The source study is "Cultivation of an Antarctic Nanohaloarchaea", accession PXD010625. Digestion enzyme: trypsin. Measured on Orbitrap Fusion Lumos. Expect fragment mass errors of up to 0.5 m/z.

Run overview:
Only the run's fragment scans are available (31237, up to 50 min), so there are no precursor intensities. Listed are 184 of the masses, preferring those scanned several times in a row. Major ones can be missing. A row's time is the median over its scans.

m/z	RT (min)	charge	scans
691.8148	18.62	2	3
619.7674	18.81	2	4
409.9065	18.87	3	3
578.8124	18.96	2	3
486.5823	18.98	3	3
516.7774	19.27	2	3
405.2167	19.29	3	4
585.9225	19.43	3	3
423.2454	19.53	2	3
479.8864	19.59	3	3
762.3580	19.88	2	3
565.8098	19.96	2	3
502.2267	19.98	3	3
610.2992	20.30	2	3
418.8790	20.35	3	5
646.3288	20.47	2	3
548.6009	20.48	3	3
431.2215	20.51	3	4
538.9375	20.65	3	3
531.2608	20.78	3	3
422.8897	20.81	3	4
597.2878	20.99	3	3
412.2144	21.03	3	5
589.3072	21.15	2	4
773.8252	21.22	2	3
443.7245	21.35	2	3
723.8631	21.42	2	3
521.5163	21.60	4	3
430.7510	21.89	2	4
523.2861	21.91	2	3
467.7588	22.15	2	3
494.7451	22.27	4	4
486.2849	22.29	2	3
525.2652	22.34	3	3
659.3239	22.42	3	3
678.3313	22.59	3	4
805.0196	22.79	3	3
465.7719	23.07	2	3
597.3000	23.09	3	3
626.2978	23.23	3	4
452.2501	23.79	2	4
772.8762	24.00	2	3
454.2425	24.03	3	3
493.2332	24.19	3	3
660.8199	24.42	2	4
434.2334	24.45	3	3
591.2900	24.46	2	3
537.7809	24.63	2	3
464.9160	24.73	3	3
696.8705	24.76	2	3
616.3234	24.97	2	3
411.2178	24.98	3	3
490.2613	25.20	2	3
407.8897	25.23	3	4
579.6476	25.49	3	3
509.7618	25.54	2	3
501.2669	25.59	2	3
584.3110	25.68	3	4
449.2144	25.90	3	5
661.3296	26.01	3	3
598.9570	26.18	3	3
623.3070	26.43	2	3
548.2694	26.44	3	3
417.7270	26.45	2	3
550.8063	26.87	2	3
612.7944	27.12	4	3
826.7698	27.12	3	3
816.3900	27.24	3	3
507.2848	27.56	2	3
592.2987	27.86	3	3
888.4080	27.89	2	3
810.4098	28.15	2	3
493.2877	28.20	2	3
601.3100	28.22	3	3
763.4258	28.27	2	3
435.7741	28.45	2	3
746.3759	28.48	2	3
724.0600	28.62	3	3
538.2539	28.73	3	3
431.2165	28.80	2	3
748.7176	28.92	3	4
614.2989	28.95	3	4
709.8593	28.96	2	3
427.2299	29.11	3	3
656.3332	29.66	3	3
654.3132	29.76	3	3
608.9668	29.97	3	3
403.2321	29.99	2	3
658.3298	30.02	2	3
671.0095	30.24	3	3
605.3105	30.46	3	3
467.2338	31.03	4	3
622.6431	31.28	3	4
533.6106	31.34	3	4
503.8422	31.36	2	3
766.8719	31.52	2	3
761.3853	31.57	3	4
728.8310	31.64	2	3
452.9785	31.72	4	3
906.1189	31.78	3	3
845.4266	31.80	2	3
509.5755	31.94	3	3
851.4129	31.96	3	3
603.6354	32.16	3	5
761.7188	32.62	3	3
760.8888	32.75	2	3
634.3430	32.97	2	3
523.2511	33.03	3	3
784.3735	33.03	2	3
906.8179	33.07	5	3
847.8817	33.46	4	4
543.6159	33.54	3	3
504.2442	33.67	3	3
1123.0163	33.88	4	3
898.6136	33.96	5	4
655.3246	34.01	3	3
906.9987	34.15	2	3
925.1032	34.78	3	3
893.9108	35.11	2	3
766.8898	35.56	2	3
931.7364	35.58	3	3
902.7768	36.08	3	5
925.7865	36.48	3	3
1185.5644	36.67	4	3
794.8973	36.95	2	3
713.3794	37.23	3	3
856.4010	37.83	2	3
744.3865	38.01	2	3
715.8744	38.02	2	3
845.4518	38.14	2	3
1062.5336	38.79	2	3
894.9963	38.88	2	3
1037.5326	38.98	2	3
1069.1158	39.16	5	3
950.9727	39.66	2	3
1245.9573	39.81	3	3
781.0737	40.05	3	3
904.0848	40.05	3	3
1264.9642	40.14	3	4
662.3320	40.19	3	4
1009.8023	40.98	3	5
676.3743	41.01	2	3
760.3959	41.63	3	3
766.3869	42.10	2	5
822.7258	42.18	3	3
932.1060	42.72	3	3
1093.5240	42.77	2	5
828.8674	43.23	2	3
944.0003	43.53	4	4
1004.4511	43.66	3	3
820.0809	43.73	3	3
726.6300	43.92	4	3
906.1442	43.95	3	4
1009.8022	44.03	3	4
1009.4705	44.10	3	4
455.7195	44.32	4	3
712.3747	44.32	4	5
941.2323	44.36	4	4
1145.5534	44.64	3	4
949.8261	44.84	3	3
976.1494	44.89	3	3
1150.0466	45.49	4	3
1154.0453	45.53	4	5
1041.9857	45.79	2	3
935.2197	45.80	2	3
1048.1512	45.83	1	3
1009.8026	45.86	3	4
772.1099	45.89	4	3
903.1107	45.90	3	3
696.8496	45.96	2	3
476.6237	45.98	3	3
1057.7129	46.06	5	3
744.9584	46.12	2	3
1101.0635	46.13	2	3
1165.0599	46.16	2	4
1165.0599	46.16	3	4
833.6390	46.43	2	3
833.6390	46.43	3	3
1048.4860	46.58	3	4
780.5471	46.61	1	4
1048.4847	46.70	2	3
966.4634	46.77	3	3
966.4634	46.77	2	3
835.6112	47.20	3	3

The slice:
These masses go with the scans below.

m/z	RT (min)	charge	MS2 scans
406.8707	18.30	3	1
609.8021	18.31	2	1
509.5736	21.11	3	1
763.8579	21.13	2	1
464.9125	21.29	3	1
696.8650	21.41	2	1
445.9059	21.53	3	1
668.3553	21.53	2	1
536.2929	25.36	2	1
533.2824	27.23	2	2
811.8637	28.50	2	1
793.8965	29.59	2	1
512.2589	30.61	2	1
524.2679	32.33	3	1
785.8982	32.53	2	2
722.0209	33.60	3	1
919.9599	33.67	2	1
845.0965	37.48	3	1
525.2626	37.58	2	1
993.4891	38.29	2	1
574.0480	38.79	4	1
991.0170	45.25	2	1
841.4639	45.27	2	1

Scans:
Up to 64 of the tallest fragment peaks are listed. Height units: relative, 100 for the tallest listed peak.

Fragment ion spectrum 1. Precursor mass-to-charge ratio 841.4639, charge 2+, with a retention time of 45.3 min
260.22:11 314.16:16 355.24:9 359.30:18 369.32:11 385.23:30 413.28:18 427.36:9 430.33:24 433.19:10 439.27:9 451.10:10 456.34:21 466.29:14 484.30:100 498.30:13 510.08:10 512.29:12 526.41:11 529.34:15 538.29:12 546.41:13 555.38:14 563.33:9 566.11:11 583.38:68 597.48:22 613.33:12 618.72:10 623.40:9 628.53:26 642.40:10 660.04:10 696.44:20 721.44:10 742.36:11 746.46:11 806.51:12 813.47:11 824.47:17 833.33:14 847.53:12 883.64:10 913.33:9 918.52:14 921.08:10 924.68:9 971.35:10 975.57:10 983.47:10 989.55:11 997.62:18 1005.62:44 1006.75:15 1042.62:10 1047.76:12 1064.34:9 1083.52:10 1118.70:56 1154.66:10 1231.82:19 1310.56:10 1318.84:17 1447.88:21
Annotation:
- 847.53: y7
- 918.52: y8
- 1005.62: y9
- 1118.70: y10
- 1231.82: y11
- 1318.84: y12
- 660.04: y12++
- 1447.88: y13
- 451.10: b4
- 433.19: b4-H2O
- 1006.75: y9 13C
Proposed peptides: {"SM(+15.99)ESIISAIIYIVAR": 0.85, "none of these": 0.15}

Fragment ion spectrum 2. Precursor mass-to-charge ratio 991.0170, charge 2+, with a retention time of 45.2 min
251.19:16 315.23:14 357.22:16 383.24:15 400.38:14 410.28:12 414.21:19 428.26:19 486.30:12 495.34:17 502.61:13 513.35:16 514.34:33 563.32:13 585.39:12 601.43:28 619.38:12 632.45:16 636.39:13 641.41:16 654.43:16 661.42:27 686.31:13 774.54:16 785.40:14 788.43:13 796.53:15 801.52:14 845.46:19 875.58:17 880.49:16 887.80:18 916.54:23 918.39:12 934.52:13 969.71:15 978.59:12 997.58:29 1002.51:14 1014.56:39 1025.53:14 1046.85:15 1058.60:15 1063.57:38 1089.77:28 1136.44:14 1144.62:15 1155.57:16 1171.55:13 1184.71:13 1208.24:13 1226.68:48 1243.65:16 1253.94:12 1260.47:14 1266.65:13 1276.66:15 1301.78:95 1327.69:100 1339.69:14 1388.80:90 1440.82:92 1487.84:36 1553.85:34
Annotation:
- 601.43: y5
- 845.46: y7
- 916.54: y8
- 1063.57: y9
- 1226.68: y10
- 1327.69: y11
- 1440.82: y12
- 1553.85: y13
- 315.23: b4
- 428.26: b5
- 654.43: b7
- 410.28: b5-H2O
- 636.39: b7-H2O
- 513.35: a6
Proposed peptides: {"AGADLIITYFAEDLAERL": 0.99}

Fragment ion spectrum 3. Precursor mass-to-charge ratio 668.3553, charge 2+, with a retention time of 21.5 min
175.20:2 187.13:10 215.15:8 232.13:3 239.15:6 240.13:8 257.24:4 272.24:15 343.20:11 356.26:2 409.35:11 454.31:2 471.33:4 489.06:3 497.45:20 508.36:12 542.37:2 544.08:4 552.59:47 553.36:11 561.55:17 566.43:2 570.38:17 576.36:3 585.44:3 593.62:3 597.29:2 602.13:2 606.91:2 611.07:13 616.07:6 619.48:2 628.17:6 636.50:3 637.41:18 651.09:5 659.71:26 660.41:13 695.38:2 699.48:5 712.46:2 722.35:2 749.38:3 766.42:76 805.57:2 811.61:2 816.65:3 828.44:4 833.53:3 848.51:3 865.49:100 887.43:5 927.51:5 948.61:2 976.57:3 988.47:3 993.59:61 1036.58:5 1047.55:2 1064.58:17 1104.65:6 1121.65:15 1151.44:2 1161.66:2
Annotation:
- 175.20: y1
- 272.24: y2
- 409.35: y3
- 508.36: y4
- 637.41: y5
- 766.42: y6
- 865.49: y7
- 993.59: y8
- 497.45: y8++
- 1121.65: y9
- 561.55: y9++
- 611.07: y10++
- 215.15: b2
- 343.20: b3
- 471.33: b4
- 570.38: b5
- 699.48: b6
- 828.44: b7
- 927.51: b8
- 1064.58: b9
- 1161.66: b10
- 749.38: y6-NH3
- 848.51: y7-NH3
- 976.57: y8-NH3
- 1104.65: y9-NH3
- 552.59: y9-H2O++
- 454.31: b4-NH3
- 1047.55: b9-NH3
- 187.13: a2
- 1036.58: a9
- 659.71: prec-H2O++
Proposed peptides: {"DVQKVEEVHPR": 0.99}

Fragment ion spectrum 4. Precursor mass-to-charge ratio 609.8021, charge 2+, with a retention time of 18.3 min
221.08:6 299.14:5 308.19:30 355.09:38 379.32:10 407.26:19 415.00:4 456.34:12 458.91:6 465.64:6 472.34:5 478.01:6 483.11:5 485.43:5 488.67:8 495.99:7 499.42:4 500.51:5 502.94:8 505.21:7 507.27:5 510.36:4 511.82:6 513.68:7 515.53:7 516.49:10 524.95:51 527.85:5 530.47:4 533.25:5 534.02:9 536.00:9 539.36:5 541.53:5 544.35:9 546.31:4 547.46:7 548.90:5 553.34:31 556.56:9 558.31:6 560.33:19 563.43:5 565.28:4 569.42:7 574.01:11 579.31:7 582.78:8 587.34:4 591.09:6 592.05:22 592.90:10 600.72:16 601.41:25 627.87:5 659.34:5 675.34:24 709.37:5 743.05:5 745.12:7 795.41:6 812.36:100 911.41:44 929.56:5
Annotation:
- 560.33: y5
- 675.34: y6
- 812.36: y7
- 911.41: y8
- 456.34: y8++
- 524.95: y9++
- 553.34: y10++
- 308.19: b3
- 407.26: b4
- 544.35: b5
- 659.34: b6
- 795.41: y7-NH3
- 379.32: a4
- 600.72: prec-H2O++
Proposed peptides: {"IGHVHDNSSPR": 0.99}

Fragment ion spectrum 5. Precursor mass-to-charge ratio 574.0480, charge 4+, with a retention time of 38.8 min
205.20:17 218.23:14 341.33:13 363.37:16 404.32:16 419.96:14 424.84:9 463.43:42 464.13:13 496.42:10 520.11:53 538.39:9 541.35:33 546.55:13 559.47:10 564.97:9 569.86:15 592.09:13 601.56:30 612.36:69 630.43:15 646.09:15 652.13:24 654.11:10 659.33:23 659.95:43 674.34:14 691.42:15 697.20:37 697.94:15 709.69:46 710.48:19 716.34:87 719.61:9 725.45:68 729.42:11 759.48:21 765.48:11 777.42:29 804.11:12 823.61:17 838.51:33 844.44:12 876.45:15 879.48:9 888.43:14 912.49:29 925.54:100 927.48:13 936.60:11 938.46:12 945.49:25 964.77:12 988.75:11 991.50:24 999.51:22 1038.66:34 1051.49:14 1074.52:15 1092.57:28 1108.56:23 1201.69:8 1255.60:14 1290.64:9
Annotation:
- 218.23: y2
- 404.32: y4
- 541.35: y5
- 612.36: y6
- 725.45: y7
- 363.37: y7++
- 838.51: y8
- 419.96: y8++
- 925.54: y9
- 463.43: y9++
- 520.11: y10++
- 1201.69: y11
- 601.56: y11++
- 652.13: y12++
- 709.69: y13++
- 823.61: y15++
- 988.75: y18++
- 697.20: y19+++
- 205.20: b2
- 777.42: b7
- 876.45: b8
- 991.50: b9
- 496.42: b9++
- 1092.57: b10
- 1255.60: b11
- 719.61: b13-H2O++
- 630.43: b6-H2O or y17+++
- 716.34: y20+++ or b20+++
- 1038.66: y10 or b19++
- 1074.52: b10-H2O or b20++
- 569.86: prec-H2O++++
Proposed peptides: {"FGLSDKEVDTYLSLLAHGEAK": 0.99}

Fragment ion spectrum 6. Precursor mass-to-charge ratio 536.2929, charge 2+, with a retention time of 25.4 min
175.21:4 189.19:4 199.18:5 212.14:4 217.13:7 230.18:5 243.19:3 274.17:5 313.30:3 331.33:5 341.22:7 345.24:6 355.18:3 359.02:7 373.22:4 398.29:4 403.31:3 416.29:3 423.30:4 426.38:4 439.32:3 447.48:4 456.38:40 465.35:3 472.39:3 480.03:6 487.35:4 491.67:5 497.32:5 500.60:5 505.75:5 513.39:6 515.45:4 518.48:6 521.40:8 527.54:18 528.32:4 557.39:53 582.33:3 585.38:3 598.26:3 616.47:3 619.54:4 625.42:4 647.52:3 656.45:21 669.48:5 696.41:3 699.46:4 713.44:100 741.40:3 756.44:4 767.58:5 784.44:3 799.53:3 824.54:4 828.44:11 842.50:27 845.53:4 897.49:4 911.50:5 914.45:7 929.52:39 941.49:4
Annotation:
- 175.21: y1
- 456.38: y4
- 557.39: y5
- 656.45: y6
- 713.44: y7
- 842.50: y8
- 929.52: y9
- 230.18: b3
- 416.29: b5
- 616.47: b7
- 897.49: b10
- 439.32: y4-NH3
- 824.54: y8-H2O
- 911.50: y9-H2O
- 212.14: b3-H2O
- 398.29: b5-H2O
- 497.32: b6-H2O
- 598.26: b7-H2O
- 527.54: prec-H2O++
Proposed peptides: {"AASEGVTPLAR": 0.99}

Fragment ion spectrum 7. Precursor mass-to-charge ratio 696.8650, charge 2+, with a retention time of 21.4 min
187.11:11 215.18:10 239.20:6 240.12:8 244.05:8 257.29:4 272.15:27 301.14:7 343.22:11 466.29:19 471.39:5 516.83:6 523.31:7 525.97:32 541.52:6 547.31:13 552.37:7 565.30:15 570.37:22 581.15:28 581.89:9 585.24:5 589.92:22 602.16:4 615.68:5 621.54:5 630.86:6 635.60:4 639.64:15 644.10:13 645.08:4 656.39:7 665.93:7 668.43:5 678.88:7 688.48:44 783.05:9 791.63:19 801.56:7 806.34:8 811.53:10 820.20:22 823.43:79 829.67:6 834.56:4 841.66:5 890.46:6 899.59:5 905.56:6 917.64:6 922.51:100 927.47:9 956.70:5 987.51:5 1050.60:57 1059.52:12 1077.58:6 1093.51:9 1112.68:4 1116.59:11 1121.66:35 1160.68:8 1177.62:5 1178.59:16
Compared with scan 3, this peptide measures about 57.02 Da heavier. Shared peaks include that scan's b2, b3, b4, b5, b8 and y2. Moved by the same mass: scan 3's b9 to 1121.66, y3 to 466.29, y4 to 565.30, y6 to 823.43, y7 to 922.51.
Annotation:
- 272.15: y2
- 466.29: y3
- 565.30: y4
- 823.43: y6
- 922.51: y7
- 1050.60: y8
- 525.97: y8++
- 1178.59: y9
- 589.92: y9++
- 639.64: y10++
- 215.18: b2
- 343.22: b3
- 471.39: b4
- 570.37: b5
- 927.47: b8
- 1121.66: b9
- 547.31: y4-H2O
- 806.34: y6-NH3
- 905.56: y7-NH3
- 516.83: y8-H2O++
- 1160.68: y9-H2O
- 552.37: b5-H2O
- 187.11: a2
- 899.59: a8
Proposed peptides: {"DVQKVEEVH(+57.02)PR": 0.90}

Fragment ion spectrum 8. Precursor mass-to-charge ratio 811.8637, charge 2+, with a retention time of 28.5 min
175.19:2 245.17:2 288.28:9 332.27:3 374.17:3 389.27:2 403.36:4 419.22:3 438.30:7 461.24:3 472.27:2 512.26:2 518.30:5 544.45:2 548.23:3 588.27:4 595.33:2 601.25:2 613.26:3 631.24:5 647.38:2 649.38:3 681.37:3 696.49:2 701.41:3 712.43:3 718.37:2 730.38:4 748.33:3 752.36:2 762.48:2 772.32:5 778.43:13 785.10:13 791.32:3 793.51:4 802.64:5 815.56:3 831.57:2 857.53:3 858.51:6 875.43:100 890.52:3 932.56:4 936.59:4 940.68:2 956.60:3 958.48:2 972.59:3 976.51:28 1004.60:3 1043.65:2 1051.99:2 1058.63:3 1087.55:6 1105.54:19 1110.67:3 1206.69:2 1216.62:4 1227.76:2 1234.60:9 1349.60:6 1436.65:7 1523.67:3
Annotation: nothing assigned
Proposed peptides: no confident match

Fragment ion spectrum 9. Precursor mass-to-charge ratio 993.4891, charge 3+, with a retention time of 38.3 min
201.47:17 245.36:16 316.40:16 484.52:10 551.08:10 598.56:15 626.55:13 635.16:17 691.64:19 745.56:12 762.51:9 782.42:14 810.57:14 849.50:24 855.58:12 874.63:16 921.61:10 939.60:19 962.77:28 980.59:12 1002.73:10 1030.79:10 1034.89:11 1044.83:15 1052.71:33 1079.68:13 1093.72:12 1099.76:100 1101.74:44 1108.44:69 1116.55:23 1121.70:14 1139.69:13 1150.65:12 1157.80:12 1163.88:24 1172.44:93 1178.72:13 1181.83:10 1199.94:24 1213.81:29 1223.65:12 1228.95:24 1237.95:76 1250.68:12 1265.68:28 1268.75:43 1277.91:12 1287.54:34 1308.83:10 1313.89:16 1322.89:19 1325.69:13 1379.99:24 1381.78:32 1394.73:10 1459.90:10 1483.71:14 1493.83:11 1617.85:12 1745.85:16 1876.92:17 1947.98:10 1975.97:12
Annotation:
- 1325.69: y11
- 1483.71: y13
- 855.58: y15++
- 484.52: b4
- 598.56: b5
- 810.57: b7
- 939.60: b8
- 1052.71: b9
- 1139.69: b10
- 1268.75: b11
- 1381.78: b12
- 691.64: b12++
- 962.77: b17++
- 1108.44: b19++
- 1172.44: b20++
- 1237.95: b21++
- 1287.54: b22++
- 1322.89: b23++
- 1181.83: y21-H2O++
- 921.61: b8-H2O
- 1121.70: b10-H2O
- 1250.68: b11-H2O
- 1313.89: b23-H2O++
- 635.16: b11++ or y6
Proposed peptides: {"IKLENPDELSELLSADRYQQMVADEA via the M+1 peak": 0.99}

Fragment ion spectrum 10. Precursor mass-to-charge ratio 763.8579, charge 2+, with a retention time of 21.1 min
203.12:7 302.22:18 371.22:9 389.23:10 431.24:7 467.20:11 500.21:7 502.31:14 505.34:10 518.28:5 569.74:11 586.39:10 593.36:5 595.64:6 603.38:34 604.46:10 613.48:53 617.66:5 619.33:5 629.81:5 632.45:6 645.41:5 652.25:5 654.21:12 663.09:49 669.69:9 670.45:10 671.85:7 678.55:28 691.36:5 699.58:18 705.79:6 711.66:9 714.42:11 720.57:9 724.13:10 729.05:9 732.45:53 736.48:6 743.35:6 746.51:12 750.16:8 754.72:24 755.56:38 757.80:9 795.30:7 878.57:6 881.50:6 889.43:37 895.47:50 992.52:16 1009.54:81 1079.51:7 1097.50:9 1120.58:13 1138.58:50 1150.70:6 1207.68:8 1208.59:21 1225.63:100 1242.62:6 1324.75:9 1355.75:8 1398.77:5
Annotation:
- 431.24: y3
- 502.31: y4
- 603.38: y5
- 732.45: y6
- 895.47: y7
- 1009.54: y8
- 505.34: y8++
- 1138.58: y9
- 569.74: y9++
- 1225.63: y10
- 613.48: y10++
- 1324.75: y11
- 663.09: y11++
- 720.57: y12++
- 203.12: b2
- 302.22: b3
- 389.23: b4
- 518.28: b5
- 632.45: b6
- 795.30: b7
- 586.39: y5-NH3
- 714.42: y6-H2O
- 878.57: y7-NH3
- 992.52: y8-NH3
- 1120.58: y9-H2O
- 1207.68: y10-H2O
- 1208.59: y10-NH3
- 371.22: b4-H2O
- 500.21: b5-H2O
- 1079.51: b10-NH3
- 754.72: prec-H2O++
- 604.46: y5 13C
Proposed peptides: {"SDVSENYETAQRK": 0.99}

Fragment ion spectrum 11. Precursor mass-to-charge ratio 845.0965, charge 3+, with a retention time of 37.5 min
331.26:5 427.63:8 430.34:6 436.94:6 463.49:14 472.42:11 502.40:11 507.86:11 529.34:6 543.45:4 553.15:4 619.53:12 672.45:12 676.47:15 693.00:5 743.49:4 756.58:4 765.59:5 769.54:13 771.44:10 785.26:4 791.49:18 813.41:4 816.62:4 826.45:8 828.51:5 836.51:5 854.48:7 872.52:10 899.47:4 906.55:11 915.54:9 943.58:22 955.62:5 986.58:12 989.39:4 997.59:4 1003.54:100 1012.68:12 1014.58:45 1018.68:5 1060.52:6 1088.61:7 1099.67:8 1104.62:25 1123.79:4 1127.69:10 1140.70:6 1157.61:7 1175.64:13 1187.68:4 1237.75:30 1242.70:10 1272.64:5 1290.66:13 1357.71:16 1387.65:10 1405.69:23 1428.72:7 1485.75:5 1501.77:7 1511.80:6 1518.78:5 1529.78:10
Annotation:
- 331.26: y3
- 430.34: y4
- 529.34: y5
- 676.47: y6
- 791.49: y7
- 906.55: y8
- 1003.54: y9
- 502.40: y9++
- 1104.62: y10
- 1175.64: y11
- 1290.66: y12
- 1405.69: y13
- 1518.78: y14
- 543.45: b5
- 672.45: b6
- 771.44: b7
- 872.52: b8
- 436.94: b8++
- 943.58: b9
- 1014.58: b10
- 507.86: b10++
- 1127.69: b11
- 1242.70: b12
- 1357.71: b13
- 1428.72: b14
- 1529.78: b15
- 765.59: b15++
- 1157.61: y11-H2O
- 1272.64: y12-H2O
- 1387.65: y13-H2O
- 854.48: b8-H2O
- 997.59: b10-NH3
- 1511.80: b15-H2O
- 756.58: b15-H2O++
- 743.49: a7
- 915.54: a9
- 1099.67: a11
- 472.42: b9++ or b4
Proposed peptides: {"ARFPAEVTAAIDDATPDDFVVGVR via the M+1 peak": 0.99}

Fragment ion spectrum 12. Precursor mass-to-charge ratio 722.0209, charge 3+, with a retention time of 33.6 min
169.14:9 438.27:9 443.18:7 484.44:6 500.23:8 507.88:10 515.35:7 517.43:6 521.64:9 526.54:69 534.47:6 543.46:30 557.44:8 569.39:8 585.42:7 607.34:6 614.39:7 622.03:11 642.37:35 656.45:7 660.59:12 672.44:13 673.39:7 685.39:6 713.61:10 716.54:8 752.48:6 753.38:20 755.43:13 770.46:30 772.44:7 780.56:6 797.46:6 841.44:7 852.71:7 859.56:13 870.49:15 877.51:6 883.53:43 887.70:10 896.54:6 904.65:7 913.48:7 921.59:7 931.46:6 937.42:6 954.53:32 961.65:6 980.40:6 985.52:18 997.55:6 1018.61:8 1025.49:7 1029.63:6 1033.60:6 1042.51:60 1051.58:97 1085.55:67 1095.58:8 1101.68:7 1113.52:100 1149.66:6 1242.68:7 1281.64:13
Annotation:
- 438.27: y4
- 585.42: y5
- 642.37: y6
- 770.46: y7
- 883.53: y8
- 954.53: y9
- 1051.58: y10
- 526.54: y10++
- 904.65: y17++
- 543.46: b4
- 755.43: b6
- 870.49: b7
- 985.52: b8
- 1042.51: b9
- 521.64: b9++
- 1113.52: b10
- 557.44: b10++
- 1281.64: b12
- 752.48: y7-H2O
- 1025.49: b9-NH3
- 1095.58: b10-H2O
- 515.35: a4
Proposed peptides: {"IRSWPDDDGAPALQGFAGYK": 0.99}

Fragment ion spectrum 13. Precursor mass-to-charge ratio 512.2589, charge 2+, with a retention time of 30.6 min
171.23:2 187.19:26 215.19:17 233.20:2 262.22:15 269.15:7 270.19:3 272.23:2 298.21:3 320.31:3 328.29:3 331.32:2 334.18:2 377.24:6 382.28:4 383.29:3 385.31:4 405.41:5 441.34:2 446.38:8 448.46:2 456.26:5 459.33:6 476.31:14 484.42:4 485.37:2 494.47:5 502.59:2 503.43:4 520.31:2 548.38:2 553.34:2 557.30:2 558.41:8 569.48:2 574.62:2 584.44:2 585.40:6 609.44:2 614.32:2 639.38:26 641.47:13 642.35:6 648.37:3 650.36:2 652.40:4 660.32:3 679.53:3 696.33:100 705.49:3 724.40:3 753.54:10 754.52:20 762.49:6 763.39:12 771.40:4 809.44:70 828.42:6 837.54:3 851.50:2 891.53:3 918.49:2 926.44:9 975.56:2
Annotation:
- 262.22: y2
- 377.24: y3
- 476.31: y4
- 639.38: y5
- 320.31: y5++
- 696.33: y6
- 809.44: y7
- 215.19: b2
- 328.29: b3
- 385.31: b4
- 548.38: b5
- 762.49: b7
- 459.33: y4-NH3
- 891.53: y8-NH3
- 187.19: a2
- 520.31: a5
Proposed peptides: {"DVLGYVDSR": 0.99}

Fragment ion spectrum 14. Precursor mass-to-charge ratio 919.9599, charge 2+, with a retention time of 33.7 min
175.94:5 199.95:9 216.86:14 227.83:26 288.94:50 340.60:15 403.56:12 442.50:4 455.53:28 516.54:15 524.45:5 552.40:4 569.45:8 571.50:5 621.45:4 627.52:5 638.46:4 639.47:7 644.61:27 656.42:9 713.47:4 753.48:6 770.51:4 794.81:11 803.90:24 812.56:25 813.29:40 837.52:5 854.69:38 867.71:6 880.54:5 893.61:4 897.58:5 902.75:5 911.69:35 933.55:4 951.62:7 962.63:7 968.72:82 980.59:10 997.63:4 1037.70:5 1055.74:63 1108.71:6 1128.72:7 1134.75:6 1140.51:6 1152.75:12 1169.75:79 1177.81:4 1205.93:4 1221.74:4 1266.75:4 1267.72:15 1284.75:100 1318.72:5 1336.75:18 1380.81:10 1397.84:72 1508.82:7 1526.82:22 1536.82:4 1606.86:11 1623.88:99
Annotation: nothing assigned
Proposed peptides: not identified

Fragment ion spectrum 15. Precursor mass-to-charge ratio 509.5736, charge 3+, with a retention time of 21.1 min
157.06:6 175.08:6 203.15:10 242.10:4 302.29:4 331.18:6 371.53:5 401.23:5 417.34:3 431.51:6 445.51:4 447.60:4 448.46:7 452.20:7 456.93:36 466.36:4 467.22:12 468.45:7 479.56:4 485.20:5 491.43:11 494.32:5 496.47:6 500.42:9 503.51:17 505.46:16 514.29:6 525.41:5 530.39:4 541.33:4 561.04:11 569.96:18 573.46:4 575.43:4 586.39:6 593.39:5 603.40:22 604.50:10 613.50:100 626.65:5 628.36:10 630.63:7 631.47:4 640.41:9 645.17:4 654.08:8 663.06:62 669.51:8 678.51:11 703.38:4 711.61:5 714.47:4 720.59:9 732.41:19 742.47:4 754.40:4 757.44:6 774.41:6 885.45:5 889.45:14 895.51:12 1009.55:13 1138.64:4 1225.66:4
The same neutral mass as scan 10, at another charge and at about the same time. The peaks in common include scan 10's y8, y8++, y9, y9++, y10, y10++, y11++ and y12++.
Annotation:
- 603.40: y5
- 732.41: y6
- 895.51: y7
- 448.46: y7++
- 1009.55: y8
- 505.46: y8++
- 1138.64: y9
- 569.96: y9++
- 1225.66: y10
- 613.50: y10++
- 663.06: y11++
- 720.59: y12++
- 203.15: b2
- 586.39: y5-NH3
- 714.47: y6-H2O
- 561.04: y9-H2O++
- 654.08: y11-H2O++
- 175.08: a2
- 503.51: prec-H2O+++
- 604.50: y5 13C
Proposed peptides: {"SDVSENYETAQRK": 0.99}

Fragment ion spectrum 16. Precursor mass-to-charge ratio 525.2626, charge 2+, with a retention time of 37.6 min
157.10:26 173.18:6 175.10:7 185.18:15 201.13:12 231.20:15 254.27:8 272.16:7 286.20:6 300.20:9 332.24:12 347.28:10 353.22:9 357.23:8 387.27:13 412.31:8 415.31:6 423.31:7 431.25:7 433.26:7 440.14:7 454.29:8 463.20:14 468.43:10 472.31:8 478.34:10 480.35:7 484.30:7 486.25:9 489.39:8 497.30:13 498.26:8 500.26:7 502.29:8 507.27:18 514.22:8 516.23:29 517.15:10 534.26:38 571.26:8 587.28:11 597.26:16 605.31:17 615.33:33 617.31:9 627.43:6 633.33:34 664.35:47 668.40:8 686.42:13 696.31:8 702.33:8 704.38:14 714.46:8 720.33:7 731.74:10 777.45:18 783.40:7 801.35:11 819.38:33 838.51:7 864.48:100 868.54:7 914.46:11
Annotation:
- 231.20: y2
- 587.28: y6
- 463.20: b4
- 534.26: b5
- 633.33: b6
- 704.38: b7
- 819.38: b8
- 185.18: b2-H2O
- 615.33: b6-H2O
- 686.42: b7-H2O
- 801.35: b8-H2O
- 914.46: b9-H2O
- 175.10: a2
- 605.31: a6
Proposed peptides: {"TTMEAVADLV": 0.90}

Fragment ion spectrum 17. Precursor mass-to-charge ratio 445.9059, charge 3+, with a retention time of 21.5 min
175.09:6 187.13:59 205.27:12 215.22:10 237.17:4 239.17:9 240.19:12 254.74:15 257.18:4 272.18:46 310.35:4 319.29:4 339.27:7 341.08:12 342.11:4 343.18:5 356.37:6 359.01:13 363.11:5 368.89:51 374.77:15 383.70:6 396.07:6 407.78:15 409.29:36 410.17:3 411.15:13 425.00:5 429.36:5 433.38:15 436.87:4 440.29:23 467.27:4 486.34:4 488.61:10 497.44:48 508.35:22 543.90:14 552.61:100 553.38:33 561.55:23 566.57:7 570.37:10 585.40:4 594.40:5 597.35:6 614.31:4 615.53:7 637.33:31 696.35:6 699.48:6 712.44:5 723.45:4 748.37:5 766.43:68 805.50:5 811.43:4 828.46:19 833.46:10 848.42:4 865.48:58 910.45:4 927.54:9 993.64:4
Same neutral mass as scan 3, at another charge and at about the same time. Recurring here: that scan's y3, y4, y5, y6, y7, y8, y8++ and y9++.
Annotation:
- 175.09: y1
- 272.18: y2
- 409.29: y3
- 205.27: y3++
- 508.35: y4
- 254.74: y4++
- 637.33: y5
- 319.29: y5++
- 766.43: y6
- 383.70: y6++
- 865.48: y7
- 433.38: y7++
- 993.64: y8
- 497.44: y8++
- 561.55: y9++
- 407.78: y10+++
- 215.22: b2
- 343.18: b3
- 570.37: b5
- 699.48: b6
- 828.46: b7
- 927.54: b8
- 748.37: y6-H2O
- 848.42: y7-NH3
- 811.43: b7-NH3
- 910.45: b8-NH3
- 187.13: a2
- 374.77: y6-H2O++ or y9+++
- 440.29: prec-H2O+++
- 410.17: y3 13C
Proposed peptides: {"DVQKVEEVHPR": 0.99}

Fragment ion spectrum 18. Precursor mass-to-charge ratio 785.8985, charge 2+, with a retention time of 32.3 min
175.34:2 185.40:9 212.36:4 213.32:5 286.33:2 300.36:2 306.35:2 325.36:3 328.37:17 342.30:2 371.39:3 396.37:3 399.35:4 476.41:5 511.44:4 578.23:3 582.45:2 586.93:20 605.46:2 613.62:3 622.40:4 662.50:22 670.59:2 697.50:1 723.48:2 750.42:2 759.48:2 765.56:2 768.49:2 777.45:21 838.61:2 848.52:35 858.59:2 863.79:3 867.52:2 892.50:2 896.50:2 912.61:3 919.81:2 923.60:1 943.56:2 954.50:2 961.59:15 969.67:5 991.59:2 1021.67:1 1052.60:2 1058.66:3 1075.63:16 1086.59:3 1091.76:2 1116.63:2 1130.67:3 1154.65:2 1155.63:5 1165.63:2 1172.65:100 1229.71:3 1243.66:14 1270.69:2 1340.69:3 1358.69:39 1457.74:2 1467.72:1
Annotation:
- 476.41: y4
- 605.46: y5
- 662.50: y6
- 777.45: y7
- 848.52: y8
- 961.59: y9
- 1075.63: y10
- 1172.65: y11
- 586.93: y11++
- 1243.66: y12
- 622.40: y12++
- 1358.69: y13
- 213.32: b2
- 328.37: b3
- 399.35: b4
- 723.48: b7
- 759.48: y7-H2O
- 1058.66: y10-NH3
- 1155.63: y11-NH3
- 1340.69: y13-H2O
- 892.50: b9-NH3
- 185.40: a2
- 371.39: a4
Proposed peptides: {"LVDAPNLADGEAVMR": 0.99}

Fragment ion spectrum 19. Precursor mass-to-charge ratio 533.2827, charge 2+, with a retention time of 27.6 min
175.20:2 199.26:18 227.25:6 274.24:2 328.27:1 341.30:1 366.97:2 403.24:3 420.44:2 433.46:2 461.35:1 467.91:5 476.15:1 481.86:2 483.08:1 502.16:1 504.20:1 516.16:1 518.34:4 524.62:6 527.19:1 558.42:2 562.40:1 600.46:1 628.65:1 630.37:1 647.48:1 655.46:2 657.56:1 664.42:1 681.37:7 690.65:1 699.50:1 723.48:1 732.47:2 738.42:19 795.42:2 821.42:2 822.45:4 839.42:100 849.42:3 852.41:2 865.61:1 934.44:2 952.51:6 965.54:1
Annotation:
- 274.24: y2
- 403.24: y3
- 518.34: y4
- 681.37: y5
- 738.42: y6
- 839.42: y7
- 420.44: y7++
- 952.51: y8
- 227.25: b2
- 822.45: y7-NH3
- 467.91: y8-H2O++
- 199.26: a2
Proposed peptides: {"LITGYDEVR": 0.99}

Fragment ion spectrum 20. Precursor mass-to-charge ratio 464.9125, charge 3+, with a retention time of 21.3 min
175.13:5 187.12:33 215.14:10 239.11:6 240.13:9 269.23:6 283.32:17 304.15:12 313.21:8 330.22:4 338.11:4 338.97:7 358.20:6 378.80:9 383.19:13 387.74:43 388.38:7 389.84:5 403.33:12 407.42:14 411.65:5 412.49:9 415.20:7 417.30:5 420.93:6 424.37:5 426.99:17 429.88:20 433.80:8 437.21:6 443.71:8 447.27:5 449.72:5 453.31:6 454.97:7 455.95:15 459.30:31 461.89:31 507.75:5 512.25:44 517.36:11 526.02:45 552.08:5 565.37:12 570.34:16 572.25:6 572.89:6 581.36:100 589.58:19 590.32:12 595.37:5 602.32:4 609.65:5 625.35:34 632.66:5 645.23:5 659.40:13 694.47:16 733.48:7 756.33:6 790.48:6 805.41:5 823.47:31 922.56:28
Same neutral mass as scan 7, at another charge and at about the same time. The peaks in common include scan 7's b2, b5, y4, y6, y7, y8++ and y9++.
Annotation:
- 175.13: y1
- 565.37: y4
- 283.32: y4++
- 694.47: y5
- 823.47: y6
- 412.49: y6++
- 922.56: y7
- 461.89: y7++
- 526.02: y8++
- 590.32: y9++
- 426.99: y10+++
- 215.14: b2
- 570.34: b5
- 805.41: y6-H2O
- 403.33: y6-H2O++
- 187.12: a2
- 459.30: prec-H2O+++
Proposed peptides: {"DVQKVEEVH(+57.02)PR": 0.70, "none of these": 0.30}

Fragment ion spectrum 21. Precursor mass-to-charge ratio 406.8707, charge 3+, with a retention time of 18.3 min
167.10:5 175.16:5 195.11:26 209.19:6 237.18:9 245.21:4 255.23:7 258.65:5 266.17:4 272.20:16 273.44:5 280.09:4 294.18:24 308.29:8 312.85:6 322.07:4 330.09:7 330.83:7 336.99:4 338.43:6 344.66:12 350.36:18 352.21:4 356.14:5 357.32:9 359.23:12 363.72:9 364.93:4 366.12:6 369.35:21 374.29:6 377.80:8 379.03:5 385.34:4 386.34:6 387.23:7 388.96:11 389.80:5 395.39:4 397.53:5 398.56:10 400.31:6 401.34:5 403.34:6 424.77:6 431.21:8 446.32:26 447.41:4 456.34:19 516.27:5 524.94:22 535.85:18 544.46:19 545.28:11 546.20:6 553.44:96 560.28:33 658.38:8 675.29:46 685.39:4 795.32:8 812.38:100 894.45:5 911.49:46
The same neutral mass as scan 4, at another charge and at about the same time. The peaks in common include that scan's b3, y5, y6, y7, y8, y8++, y9++ and y10++.
Annotation:
- 175.16: y1
- 272.20: y2
- 359.23: y3
- 446.32: y4
- 560.28: y5
- 675.29: y6
- 812.38: y7
- 911.49: y8
- 456.34: y8++
- 524.94: y9++
- 350.36: y9+++
- 553.44: y10++
- 369.35: y10+++
- 308.29: b3
- 387.23: b7++
- 894.45: y8-NH3
- 544.46: b5 or y10-H2O++
- 447.41: y4 13C
Proposed peptides: {"IGHVHDNSSPR": 0.99}

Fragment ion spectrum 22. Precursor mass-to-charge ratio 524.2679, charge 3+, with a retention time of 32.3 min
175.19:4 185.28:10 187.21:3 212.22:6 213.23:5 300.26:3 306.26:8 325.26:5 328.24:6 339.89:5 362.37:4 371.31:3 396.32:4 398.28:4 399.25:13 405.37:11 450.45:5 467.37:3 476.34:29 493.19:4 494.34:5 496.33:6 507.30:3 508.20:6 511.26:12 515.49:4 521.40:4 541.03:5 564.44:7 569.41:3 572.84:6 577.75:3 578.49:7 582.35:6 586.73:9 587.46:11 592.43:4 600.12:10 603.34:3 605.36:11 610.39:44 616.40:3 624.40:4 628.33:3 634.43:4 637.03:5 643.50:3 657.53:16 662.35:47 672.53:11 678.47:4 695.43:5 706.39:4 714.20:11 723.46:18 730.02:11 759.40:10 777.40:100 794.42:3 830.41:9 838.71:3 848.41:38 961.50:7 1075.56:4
The same neutral mass as scan 18, at another charge and at about the same time. The peaks in common include scan 18's y4, y5, y6, y7, y8, y9, y10 and y11++.
Annotation:
- 175.19: y1
- 306.26: y2
- 405.37: y3
- 476.34: y4
- 605.36: y5
- 662.35: y6
- 777.40: y7
- 848.41: y8
- 961.50: y9
- 1075.56: y10
- 586.73: y11++
- 328.24: b3
- 399.25: b4
- 496.33: b5
- 610.39: b6
- 723.46: b7
- 362.37: b7++
- 794.42: b8
- 759.40: y7-H2O
- 830.41: y8-H2O
- 592.43: b6-H2O
- 706.39: b7-NH3
- 624.40: b13-H2O++
- 185.28: a2
- 300.26: a3
- 371.31: a4
- 582.35: a6
Proposed peptides: {"LVDAPNLADGEAVMR": 0.99}

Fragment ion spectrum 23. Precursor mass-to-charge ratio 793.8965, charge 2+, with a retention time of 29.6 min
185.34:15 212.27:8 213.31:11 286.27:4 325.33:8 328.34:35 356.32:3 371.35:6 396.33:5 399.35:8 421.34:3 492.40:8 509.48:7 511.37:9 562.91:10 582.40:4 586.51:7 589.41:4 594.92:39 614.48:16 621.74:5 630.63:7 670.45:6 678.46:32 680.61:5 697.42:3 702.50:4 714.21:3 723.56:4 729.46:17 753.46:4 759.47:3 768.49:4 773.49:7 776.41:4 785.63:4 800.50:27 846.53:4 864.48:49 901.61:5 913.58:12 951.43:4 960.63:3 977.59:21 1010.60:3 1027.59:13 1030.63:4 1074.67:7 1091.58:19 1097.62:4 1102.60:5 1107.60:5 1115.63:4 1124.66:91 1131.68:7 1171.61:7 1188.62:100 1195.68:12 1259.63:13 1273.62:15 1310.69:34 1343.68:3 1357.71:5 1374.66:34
Relative to scan 18, the neutral mass is about 16.00 Da heavier. Shared peaks include that scan's b2, b3, b4 and b7. Moved by the same mass: scan 18's y4 to 492.40, y6 to 678.46, y8 to 864.48, y9 to 977.59, y10 to 1091.58.
Annotation:
- 421.34: y3
- 492.40: y4
- 678.46: y6
- 864.48: y8
- 977.59: y9
- 1091.58: y10
- 1188.62: y11
- 594.92: y11++
- 1259.63: y12
- 630.63: y12++
- 1374.66: y13
- 213.31: b2
- 328.34: b3
- 399.35: b4
- 723.56: b7
- 846.53: y8-H2O
- 960.63: y9-NH3
- 1074.67: y10-NH3
- 1171.61: y11-NH3
- 1357.71: y13-NH3
- 185.34: a2
- 371.35: a4
- 582.40: a6
Proposed peptides: {"LVDAPNLADGEAVM(+15.99)R": 0.99}

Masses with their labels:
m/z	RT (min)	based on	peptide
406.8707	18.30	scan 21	IGHVHDNSSPR
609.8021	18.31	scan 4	IGHVHDNSSPR
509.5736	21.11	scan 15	SDVSENYETAQRK
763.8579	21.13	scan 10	SDVSENYETAQRK
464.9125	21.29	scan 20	DVQKVEEVH(+57.02)PR (uncertain)
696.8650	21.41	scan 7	DVQKVEEVH(+57.02)PR
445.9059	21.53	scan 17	DVQKVEEVHPR
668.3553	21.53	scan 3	DVQKVEEVHPR
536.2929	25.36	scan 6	AASEGVTPLAR
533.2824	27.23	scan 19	LITGYDEVR
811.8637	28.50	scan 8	unlabelled
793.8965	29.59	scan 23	LVDAPNLADGEAVM(+15.99)R
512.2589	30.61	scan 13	DVLGYVDSR
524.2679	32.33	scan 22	LVDAPNLADGEAVMR
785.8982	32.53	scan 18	LVDAPNLADGEAVMR
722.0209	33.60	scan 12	IRSWPDDDGAPALQGFAGYK
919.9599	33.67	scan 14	unlabelled
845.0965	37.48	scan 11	ARFPAEVTAAIDDATPDDFVVGVR via the M+1 peak
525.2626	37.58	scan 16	TTMEAVADLV
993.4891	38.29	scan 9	IKLENPDELSELLSADRYQQMVADEA via the M+1 peak
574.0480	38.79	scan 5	FGLSDKEVDTYLSLLAHGEAK
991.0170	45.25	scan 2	AGADLIITYFAEDLAERL
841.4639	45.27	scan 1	SM(+15.99)ESIISAIIYIVAR